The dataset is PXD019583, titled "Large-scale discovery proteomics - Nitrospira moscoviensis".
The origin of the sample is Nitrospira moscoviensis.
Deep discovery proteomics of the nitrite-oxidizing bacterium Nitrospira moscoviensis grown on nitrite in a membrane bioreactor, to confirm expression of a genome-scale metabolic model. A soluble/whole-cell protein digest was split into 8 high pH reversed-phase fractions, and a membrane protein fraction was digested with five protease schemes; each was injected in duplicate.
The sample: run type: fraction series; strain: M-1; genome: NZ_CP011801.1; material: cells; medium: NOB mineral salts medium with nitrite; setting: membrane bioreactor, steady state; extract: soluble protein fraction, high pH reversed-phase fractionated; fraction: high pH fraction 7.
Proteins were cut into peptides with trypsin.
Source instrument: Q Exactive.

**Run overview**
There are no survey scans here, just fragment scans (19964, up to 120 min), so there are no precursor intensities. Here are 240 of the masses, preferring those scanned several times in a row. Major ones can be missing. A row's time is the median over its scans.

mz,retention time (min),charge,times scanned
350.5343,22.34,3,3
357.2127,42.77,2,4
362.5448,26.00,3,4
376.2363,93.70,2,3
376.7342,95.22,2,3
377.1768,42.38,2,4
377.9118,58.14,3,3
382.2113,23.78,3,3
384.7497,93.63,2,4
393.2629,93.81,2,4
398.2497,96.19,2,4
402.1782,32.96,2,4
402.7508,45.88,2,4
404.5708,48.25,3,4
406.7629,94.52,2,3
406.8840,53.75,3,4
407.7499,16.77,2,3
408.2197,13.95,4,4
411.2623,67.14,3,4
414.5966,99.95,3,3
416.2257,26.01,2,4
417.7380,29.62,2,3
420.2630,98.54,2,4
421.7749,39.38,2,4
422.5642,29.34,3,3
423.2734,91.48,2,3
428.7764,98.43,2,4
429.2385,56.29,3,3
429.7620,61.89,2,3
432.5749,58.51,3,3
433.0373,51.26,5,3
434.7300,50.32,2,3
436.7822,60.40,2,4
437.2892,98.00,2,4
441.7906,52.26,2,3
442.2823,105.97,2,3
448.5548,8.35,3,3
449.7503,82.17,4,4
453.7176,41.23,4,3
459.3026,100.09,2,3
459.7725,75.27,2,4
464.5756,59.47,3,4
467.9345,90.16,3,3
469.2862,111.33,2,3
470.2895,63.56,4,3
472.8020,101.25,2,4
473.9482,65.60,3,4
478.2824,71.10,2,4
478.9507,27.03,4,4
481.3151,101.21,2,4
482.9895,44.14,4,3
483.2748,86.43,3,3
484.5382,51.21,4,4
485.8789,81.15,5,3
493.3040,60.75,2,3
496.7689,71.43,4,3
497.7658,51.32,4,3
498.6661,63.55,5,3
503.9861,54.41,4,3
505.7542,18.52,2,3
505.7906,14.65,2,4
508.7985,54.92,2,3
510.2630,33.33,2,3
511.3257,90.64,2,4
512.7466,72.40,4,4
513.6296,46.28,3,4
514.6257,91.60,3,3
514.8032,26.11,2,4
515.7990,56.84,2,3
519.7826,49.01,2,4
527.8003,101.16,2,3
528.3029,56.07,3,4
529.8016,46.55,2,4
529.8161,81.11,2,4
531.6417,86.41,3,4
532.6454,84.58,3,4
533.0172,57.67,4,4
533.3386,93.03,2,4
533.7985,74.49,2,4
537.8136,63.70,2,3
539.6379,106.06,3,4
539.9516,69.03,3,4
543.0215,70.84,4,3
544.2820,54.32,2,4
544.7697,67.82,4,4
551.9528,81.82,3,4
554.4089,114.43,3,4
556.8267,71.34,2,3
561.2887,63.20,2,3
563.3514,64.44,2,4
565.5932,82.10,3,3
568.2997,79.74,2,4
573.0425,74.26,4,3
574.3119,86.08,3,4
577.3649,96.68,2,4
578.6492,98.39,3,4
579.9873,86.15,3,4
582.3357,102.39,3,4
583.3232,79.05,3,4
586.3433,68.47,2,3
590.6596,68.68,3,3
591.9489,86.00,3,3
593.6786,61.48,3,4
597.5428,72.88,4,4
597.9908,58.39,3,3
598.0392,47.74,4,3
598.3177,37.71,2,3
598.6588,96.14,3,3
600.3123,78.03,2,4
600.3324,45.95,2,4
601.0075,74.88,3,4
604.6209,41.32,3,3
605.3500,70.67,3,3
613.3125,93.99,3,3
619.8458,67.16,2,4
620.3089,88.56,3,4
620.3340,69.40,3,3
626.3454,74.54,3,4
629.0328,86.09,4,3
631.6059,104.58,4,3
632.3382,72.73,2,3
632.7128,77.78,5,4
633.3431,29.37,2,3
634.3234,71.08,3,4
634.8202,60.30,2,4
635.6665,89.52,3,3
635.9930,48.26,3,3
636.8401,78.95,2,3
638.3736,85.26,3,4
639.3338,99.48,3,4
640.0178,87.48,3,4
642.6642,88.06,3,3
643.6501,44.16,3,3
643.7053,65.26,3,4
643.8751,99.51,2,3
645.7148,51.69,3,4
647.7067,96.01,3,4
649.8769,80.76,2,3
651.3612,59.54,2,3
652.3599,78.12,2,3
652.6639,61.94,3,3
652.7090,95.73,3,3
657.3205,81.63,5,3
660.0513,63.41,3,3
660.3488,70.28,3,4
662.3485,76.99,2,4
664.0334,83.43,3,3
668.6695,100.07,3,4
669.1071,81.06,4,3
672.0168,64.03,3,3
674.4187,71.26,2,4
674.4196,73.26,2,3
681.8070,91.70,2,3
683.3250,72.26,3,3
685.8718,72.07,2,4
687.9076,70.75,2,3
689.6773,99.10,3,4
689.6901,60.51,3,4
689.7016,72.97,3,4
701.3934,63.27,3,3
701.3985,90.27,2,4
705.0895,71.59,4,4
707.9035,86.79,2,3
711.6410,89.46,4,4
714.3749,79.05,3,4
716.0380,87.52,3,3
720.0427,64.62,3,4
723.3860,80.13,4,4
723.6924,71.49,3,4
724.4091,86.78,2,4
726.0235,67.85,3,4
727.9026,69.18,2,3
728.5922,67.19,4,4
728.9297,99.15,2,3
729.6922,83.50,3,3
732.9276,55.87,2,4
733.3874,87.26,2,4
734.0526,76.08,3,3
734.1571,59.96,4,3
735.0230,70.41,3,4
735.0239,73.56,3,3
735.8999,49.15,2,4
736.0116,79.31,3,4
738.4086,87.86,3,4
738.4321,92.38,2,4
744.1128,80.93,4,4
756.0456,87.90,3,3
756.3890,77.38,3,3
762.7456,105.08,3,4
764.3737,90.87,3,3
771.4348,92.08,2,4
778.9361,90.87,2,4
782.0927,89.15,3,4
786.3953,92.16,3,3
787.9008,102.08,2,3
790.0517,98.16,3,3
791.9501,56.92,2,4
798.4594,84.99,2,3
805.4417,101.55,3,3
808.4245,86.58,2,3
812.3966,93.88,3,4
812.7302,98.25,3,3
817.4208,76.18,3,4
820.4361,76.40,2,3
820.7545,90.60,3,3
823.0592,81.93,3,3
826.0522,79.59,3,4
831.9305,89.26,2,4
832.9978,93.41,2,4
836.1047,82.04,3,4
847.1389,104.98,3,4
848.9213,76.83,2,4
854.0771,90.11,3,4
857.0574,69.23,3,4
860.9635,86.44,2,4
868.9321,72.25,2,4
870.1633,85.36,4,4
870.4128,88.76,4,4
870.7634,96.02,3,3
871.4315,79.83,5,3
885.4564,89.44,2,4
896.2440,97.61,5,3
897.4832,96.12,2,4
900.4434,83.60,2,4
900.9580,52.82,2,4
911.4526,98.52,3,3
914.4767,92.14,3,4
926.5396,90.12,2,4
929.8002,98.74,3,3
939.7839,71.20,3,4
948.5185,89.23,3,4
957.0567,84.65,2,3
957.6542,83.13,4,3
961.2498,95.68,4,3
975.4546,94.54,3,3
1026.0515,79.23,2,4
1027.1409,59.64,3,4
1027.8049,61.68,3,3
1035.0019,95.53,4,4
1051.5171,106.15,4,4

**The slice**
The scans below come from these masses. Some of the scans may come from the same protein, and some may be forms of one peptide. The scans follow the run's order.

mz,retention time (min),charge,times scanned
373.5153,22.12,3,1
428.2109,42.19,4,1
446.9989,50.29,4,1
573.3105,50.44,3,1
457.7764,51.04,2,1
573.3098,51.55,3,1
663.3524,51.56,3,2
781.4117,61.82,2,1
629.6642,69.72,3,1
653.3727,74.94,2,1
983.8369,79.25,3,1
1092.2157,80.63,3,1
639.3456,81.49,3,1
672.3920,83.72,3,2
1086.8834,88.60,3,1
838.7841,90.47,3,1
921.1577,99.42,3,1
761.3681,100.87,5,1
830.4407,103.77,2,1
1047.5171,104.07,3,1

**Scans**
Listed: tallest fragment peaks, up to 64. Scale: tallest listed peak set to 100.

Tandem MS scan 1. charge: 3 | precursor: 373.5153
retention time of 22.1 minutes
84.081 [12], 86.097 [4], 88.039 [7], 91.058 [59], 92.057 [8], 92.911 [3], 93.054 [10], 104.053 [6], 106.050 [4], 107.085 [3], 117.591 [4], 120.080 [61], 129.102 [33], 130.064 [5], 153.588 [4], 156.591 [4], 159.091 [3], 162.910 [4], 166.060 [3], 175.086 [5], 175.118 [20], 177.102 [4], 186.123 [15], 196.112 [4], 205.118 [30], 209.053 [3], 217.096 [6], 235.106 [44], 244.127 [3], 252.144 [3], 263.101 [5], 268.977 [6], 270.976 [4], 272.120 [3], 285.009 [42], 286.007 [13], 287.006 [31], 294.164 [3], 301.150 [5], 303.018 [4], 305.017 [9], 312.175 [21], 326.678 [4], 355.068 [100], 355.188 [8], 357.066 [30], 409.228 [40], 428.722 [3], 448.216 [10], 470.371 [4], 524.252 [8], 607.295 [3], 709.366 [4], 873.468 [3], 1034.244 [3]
What it could be:
* DFFGKDPHR, 99%
Peak annotations: 175.118: y1 | 312.175: y2 | 156.591: y2++ | 409.228: y3 | 205.118: y3++ | 524.252: y4 | 326.678: y5++ | 709.366: y6 | 355.188: y6++ | 428.722: y7++ | 263.101: b2 | 294.164: y2-H2O | 88.039: a1 | 235.106: a2 | 301.150: int. GKD | 448.216: int. FGKD | 84.081: imm K-NH3 | 120.080: imm F

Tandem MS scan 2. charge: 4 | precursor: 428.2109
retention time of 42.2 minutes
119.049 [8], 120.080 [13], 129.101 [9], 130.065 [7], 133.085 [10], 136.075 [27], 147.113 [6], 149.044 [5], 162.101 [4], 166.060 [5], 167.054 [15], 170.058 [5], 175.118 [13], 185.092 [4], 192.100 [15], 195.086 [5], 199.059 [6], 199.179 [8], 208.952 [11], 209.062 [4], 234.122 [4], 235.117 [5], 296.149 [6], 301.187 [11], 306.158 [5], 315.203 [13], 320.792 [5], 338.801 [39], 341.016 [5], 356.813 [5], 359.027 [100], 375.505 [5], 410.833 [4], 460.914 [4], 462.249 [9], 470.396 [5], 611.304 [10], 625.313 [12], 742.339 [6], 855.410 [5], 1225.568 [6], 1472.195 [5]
What it could be:
* YTPHGWILMNGHQR, 90%
Peak annotations: 175.118: y1 | 611.304: y5 | 306.158: y5++ | 742.339: b6 | 855.410: b7 | 136.075: imm Y

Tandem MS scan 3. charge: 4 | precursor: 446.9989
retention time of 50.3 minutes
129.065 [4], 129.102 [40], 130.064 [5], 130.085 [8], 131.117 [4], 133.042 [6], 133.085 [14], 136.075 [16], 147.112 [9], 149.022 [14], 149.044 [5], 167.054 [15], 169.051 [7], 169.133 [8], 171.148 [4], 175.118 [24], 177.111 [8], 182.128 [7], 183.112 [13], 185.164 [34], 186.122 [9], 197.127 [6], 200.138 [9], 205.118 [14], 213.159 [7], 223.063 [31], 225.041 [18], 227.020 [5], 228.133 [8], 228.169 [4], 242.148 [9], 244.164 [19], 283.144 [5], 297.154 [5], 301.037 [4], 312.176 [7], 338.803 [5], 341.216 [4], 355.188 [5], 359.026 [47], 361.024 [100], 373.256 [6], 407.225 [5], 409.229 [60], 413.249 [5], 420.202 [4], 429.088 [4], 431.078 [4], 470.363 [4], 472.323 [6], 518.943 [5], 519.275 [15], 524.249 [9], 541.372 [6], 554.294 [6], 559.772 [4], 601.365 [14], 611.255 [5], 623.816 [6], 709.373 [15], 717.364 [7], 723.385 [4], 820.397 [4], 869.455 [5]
Relative to scan 1, this peptide measures about 666.44 Da heavier. Shared peaks include that scan's y1, y2, y3, y3++, y4, y6 and y6++.
What it could be:
* VIQVVKDFFGKDPHR, 99%
Peak annotations: 175.118: y1 | 312.176: y2 | 409.229: y3 | 205.118: y3++ | 524.249: y4 | 709.373: y6 | 355.188: y6++ | 559.772: y9++ | 623.816: y10++ | 213.159: b2 | 341.216: b3 | 185.164: a2

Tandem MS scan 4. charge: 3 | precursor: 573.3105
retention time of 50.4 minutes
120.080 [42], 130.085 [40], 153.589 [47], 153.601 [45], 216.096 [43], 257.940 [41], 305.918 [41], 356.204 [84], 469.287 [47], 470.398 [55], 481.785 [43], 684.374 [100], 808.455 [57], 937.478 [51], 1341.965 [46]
What it could be:
* RQAITNPENTIFSVK, 90%
Peak annotations: 808.455: y7 | 356.204: b3 | 469.287: b4 | 684.374: b6 | 130.085: y1-NH3 | 216.096: int. TN | 120.080: imm F

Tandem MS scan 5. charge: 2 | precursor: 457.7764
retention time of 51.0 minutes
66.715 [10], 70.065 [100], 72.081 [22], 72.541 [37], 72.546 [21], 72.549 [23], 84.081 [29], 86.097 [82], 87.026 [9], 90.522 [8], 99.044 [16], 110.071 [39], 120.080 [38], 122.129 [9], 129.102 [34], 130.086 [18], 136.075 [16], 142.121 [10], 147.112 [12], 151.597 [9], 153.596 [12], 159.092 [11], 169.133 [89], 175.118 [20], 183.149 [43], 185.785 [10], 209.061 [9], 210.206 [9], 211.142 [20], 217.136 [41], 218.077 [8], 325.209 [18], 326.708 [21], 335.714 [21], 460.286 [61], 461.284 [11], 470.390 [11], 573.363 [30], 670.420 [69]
What it could be:
* LMPLTALR, 95%
Peak annotations: 175.118: y1 | 460.286: y4 | 573.363: y5 | 670.420: y6 | 335.714: y6++ | 326.708: y6-H2O++ | 217.136: a2 | 183.149: int. PL-CO | 211.142: int. PL | 70.065: imm P | 86.097: imm L/I

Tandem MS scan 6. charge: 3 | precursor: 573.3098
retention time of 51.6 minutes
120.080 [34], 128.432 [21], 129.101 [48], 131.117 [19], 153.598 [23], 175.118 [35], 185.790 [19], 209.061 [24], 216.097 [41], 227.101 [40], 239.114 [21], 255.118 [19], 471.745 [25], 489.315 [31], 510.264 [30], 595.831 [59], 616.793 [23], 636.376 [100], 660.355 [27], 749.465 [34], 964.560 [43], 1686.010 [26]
What it could be:
* QAITNPENTIFSVKR, 90%
Peak annotations: 175.118: y1 | 489.315: y4 | 636.376: y5 | 749.465: y6 | 964.560: y8 | 595.831: y10++ | 510.264: b5-H2O | 216.097: int. TN | 227.101: int. PE | 120.080: imm F

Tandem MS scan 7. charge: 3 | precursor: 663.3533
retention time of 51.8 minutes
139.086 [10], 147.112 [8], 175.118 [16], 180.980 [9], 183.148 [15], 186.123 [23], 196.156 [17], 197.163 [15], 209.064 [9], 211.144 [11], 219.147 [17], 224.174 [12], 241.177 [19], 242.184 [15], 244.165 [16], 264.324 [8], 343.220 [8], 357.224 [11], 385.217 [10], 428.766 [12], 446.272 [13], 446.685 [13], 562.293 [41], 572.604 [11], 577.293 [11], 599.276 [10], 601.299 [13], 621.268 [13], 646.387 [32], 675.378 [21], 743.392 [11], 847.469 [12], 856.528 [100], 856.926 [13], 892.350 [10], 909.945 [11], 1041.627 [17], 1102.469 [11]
What it could be:
* IKIMSLLGEMQADEALPK picked at isotope +1, 60%
* IKIMSLLGEMQ[Deamidated]ADEALPK, 10%
The extra dalton could be deamidation or an isotope peak.
Peak annotations, assuming the first: 147.112: y1 | 244.165: y2 | 743.392: y7 | 242.184: b2 | 856.528: b8 | 428.766: b8++ | 224.174: b2-H2O

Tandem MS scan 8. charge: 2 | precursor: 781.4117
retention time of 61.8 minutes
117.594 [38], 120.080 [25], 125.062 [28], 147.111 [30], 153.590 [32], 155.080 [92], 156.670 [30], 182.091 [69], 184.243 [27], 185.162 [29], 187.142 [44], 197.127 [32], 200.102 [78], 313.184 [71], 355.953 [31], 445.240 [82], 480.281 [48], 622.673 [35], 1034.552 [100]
What it could be:
* QAITNPENTIFSVK, 90%
Peak annotations: 147.111: y1 | 480.281: y4 | 1034.552: y9 | 200.102: b2 | 313.184: b3 | 182.091: b2-H2O | 120.080: imm F

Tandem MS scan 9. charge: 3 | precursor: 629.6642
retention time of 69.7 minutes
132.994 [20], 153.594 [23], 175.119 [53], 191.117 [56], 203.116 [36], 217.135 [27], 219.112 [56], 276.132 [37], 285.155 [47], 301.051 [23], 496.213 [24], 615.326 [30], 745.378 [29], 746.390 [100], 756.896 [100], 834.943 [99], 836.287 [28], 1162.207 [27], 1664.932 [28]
What it could be:
* FAGVGNIAAQVLNGDERR, 60%
Peak annotations: 175.119: y1 | 756.896: y14++ | 834.943: y16++ | 219.112: b2 | 276.132: b3 | 191.117: a2 | 285.155: int. GNI

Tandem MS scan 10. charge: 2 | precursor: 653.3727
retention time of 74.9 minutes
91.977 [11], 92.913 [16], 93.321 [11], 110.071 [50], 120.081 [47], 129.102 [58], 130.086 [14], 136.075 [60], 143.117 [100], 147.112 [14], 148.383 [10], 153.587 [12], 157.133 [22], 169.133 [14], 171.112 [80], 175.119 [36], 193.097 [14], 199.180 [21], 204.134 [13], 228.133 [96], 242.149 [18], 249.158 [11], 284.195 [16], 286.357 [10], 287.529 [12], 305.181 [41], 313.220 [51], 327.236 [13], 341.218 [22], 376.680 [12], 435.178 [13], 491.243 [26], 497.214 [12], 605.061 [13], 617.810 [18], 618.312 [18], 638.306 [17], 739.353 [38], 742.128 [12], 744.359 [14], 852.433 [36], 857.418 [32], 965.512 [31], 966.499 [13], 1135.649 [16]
What it could be:
* VAGILLTFADTGK, 99%
Peak annotations: 147.112: y1 | 204.134: y2 | 305.181: y3 | 491.243: y5 | 638.306: y6 | 739.353: y7 | 852.433: y8 | 965.512: y9 | 1135.649: y11 | 171.112: b2 | 228.133: b3 | 341.218: b4 | 129.102: y1-H2O | 130.086: y1-NH3 | 143.117: a2 | 313.220: a4 | 242.149: int. AGI | 284.195: int. GIL | 120.081: imm F

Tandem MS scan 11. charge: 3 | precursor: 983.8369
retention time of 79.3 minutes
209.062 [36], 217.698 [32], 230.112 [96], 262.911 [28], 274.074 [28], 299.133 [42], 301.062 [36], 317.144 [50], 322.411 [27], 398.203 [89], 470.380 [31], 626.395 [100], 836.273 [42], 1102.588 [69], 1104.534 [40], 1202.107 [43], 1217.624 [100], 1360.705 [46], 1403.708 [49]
What it could be:
* TQSVLVLHSDGIGTHWDANQYPGLLAR picked at isotope +1, 90%
Peak annotations: 626.395: y6 | 1102.588: y10 | 1217.624: y11 | 1403.708: y12 | 1104.534: y20++ | 230.112: b2 | 317.144: b3 | 1202.107: y22-NH3++ | 299.133: b3-H2O | 398.203: b4-H2O

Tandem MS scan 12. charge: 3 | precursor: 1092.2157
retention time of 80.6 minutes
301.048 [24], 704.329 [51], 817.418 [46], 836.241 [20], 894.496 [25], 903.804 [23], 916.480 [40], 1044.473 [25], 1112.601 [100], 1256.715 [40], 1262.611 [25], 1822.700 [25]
What it could be:
* GKVIGIDLGTTNSC[Carbamidomethyl]VAIM[Oxidation]SGGDPVVIANAEGSR, 60%
Peak annotations: 704.329: y7 | 817.418: y8 | 916.480: y9 | 1112.601: y11

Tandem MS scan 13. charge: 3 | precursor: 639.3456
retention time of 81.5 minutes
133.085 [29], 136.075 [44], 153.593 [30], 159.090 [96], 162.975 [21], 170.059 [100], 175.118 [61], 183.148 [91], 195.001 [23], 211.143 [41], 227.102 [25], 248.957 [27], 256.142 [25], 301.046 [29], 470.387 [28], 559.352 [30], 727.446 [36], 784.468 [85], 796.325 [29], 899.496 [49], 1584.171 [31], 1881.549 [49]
What it could be:
* WPILTDKYDGPAASLIR, 90%
Peak annotations: 175.118: y1 | 559.352: y5 | 727.446: y7 | 784.468: y8 | 899.496: y9 | 256.142: a2 | 183.148: int. PI-CO | 211.143: int. PI | 136.075: imm Y | 159.090: imm W

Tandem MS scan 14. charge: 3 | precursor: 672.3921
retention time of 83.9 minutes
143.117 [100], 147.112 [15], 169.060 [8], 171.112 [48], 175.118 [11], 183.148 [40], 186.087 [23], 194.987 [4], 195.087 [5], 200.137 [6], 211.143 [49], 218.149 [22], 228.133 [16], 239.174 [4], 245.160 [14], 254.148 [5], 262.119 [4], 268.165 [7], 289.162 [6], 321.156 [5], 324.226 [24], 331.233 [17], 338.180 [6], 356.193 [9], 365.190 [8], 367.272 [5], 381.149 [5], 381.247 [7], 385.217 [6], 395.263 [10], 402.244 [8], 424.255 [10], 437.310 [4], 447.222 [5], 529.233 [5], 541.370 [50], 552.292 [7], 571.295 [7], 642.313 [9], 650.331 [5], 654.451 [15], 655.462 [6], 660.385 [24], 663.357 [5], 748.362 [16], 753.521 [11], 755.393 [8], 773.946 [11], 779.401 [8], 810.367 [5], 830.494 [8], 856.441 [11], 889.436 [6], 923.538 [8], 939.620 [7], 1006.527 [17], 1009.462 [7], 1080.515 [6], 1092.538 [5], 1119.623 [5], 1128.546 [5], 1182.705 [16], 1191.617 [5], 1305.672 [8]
What it could be:
* GLGQIGGIHGDASVVLPLLAK, 99%
Peak annotations: 147.112: y1 | 218.149: y2 | 331.233: y3 | 541.370: y5 | 654.451: y6 | 753.521: y7 | 939.620: y9 | 1182.705: y12 | 660.385: y13++ | 773.946: y16++ | 830.494: y17++ | 171.112: b2 | 228.133: b3 | 356.193: b4 | 338.180: b4-H2O | 143.117: a2 | 200.137: a3 | 183.148: int. LP-CO | 186.087: int. GQ | 195.087: int. HG | 211.143: int. LP | 324.226: int. LPL | 365.190: int. GGIH | 381.149: int. HGDA | 395.263: int. PLLA | 437.310: int. LPLL

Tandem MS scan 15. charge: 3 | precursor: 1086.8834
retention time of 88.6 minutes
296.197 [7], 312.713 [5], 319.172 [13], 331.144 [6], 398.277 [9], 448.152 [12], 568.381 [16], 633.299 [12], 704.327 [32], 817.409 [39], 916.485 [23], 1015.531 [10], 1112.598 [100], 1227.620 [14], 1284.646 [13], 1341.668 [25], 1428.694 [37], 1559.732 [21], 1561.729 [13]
What it could be:
* GKVIGIDLGTTNSC[Carbamidomethyl]VAIMSGGDPVVIANAEGSR, 90%
Peak annotations: 319.172: y3 | 633.299: y6 | 704.327: y7 | 817.409: y8 | 916.485: y9 | 1015.531: y10 | 1112.598: y11 | 1227.620: y12 | 1284.646: y13 | 1341.668: y14 | 1428.694: y15 | 1559.732: y16 | 398.277: b4 | 568.381: b6 | 296.197: int. PVV | 331.144: int. C[Carbamidomethyl]VA

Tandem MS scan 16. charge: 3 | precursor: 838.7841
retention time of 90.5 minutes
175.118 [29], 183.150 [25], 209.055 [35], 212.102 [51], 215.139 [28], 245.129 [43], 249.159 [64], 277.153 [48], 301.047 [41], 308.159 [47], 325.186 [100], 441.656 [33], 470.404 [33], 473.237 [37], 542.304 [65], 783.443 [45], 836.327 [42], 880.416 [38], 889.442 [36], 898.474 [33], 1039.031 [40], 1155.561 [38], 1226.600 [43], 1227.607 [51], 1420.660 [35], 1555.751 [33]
What it could be:
* NPLIGLGSLATHLAEQDQLPQAAR picked at isotope +1, 90%
Peak annotations: 175.118: y1 | 542.304: y5 | 783.443: y7 | 898.474: y8 | 1155.561: y10 | 1226.600: y11 | 212.102: b2 | 325.186: b3 | 308.159: b3-NH3 | 1227.607: y11 isotope

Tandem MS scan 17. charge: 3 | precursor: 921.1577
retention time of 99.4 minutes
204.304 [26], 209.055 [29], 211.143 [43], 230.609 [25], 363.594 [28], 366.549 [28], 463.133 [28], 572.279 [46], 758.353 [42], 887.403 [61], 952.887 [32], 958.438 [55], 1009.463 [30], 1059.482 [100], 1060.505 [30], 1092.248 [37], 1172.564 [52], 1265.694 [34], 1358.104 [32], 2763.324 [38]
What it could be:
* LKDVLEKYEFPLLLTAEWGQPDR picked at isotope +1, 90%
Peak annotations: 572.279: y5 | 758.353: y6 | 887.403: y7 | 958.438: y8 | 1059.482: y9 | 1172.564: y10 | 1265.694: b10 | 211.143: int. PL

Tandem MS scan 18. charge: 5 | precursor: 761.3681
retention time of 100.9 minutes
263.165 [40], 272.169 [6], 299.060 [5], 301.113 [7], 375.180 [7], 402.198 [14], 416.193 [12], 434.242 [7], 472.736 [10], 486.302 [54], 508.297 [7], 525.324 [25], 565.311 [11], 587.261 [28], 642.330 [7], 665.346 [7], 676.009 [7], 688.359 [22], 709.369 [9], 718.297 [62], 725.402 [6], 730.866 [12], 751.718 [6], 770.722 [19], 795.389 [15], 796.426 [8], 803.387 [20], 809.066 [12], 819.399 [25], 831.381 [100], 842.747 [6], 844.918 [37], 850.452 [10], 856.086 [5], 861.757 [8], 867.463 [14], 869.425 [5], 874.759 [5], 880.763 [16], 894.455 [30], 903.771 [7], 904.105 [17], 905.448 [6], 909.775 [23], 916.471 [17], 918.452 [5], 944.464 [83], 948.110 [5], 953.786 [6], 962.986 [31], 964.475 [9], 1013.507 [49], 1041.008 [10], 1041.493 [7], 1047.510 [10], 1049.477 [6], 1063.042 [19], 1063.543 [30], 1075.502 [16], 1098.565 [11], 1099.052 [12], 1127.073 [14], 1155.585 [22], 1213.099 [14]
What it could be: unknown

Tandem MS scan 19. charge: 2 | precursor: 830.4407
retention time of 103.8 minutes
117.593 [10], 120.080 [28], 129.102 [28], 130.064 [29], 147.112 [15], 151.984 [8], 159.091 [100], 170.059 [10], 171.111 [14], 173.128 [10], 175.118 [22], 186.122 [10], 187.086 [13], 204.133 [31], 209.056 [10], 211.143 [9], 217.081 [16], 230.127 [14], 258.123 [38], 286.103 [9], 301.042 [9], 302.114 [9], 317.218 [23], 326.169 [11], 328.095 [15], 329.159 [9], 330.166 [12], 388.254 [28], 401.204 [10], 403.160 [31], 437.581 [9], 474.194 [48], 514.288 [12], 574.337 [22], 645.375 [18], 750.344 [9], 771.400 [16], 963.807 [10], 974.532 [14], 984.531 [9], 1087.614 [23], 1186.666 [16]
What it could be:
* TDWAVLTEVAWALGK, 99%
Peak annotations: 147.112: y1 | 204.133: y2 | 317.218: y3 | 388.254: y4 | 574.337: y5 | 645.375: y6 | 974.532: y9 | 1087.614: y10 | 1186.666: y11 | 217.081: b2 | 403.160: b3 | 474.194: b4 | 129.102: y1-H2O | 186.122: y2-H2O | 771.400: y14-NH3++ | 171.111: int. AV | 230.127: int. WA-CO | 258.123: int. WA | 302.114: int. DW | 329.159: int. AWA | 330.166: int. TEV | 401.204: int. TEVA | 159.091: imm W

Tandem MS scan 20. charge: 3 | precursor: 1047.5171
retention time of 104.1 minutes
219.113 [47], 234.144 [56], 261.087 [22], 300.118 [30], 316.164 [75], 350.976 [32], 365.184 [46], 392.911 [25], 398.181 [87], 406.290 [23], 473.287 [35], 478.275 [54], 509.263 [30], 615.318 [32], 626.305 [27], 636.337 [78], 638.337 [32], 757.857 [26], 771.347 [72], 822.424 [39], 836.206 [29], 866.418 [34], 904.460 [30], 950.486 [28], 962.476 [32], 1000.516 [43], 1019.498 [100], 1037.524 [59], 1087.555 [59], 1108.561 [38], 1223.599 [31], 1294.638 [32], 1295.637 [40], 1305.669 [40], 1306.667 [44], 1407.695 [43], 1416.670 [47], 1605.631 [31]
What it could be: unassigned

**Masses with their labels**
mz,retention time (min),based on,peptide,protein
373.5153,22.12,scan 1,DFFGKDPHR,dnaK
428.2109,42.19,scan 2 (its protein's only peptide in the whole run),YTPHGWILMNGHQR,"Putative Permease, YjgP/YjgQ family (A0A0K2GBF1) (rests on one peptide)"
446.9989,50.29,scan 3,VIQVVKDFFGKDPHR,dnaK
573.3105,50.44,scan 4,RQAITNPENTIFSVK,dnaK
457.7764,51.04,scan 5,LMPLTALR,glgC3
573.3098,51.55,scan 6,QAITNPENTIFSVKR,dnaK
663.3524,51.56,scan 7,IKIMSLLGEMQADEALPK picked at isotope +1 (uncertain),"HEAT repeat domain-containing protein (A0A0K2G6N6), if the peptide is right"
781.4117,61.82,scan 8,QAITNPENTIFSVK,dnaK
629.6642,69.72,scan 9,FAGVGNIAAQVLNGDERR (uncertain),"Putative anti-sigma regulatory factor, serine/threonine protein kinase (A0A0K2GDR4), if the peptide is right"
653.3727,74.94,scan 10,VAGILLTFADTGK,histidine kinase (A0A0K2GFC2)
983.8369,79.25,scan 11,TQSVLVLHSDGIGTHWDANQYPGLLAR picked at isotope +1,"Putative anti-sigma regulatory factor, serine/threonine protein kinase (A0A0K2GDR4)"
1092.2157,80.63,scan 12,GKVIGIDLGTTNSC[Carbamidomethyl]VAIM[Oxidation]SGGDPVVIANAEGSR (uncertain),"dnaK, if the peptide is right"
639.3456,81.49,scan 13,WPILTDKYDGPAASLIR,glgC3
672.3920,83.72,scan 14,GLGQIGGIHGDASVVLPLLAK,HEAT repeat domain-containing protein (A0A0K2G6N6)
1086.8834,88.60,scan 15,GKVIGIDLGTTNSC[Carbamidomethyl]VAIMSGGDPVVIANAEGSR,dnaK
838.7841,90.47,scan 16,NPLIGLGSLATHLAEQDQLPQAAR picked at isotope +1,histidine kinase (A0A0K2GFC2)
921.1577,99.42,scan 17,LKDVLEKYEFPLLLTAEWGQPDR picked at isotope +1,HEAT repeat domain-containing protein (A0A0K2G6N6)
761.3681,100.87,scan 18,unassigned,-
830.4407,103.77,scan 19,TDWAVLTEVAWALGK,HEAT repeat domain-containing protein (A0A0K2G6N6)
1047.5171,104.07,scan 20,unassigned,-

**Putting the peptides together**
- Scans 1, 3, 4, 6, 8 and 15: 6 peptides of Chaperone protein DnaK (dnaK, A0A0K2GDF1). These scans cover residues 2-34, 56-71 and 344-358 of its 639 residues. Scan 12 may belong here too.
- Scans 5 and 13: 2 peptides of Glucose-1-phosphate adenylyltransferase (glgC3, A0A0K2GHD2). These scans cover residues 23-30 and 297-313 of its 418 residues.
- Scans 10 and 16: 2 peptides of histidine kinase (NITMOv2_3256, A0A0K2GFC2). These scans cover residues 505-528 and 636-648 of its 711 residues.
- Scans 14, 17 and 19: 3 peptides of HEAT repeat domain-containing protein (NITMOv2_0196, A0A0K2G6N6). These scans cover residues 167-189, 270-290 and 296-310 of its 359 residues. Scan 7 may belong here too.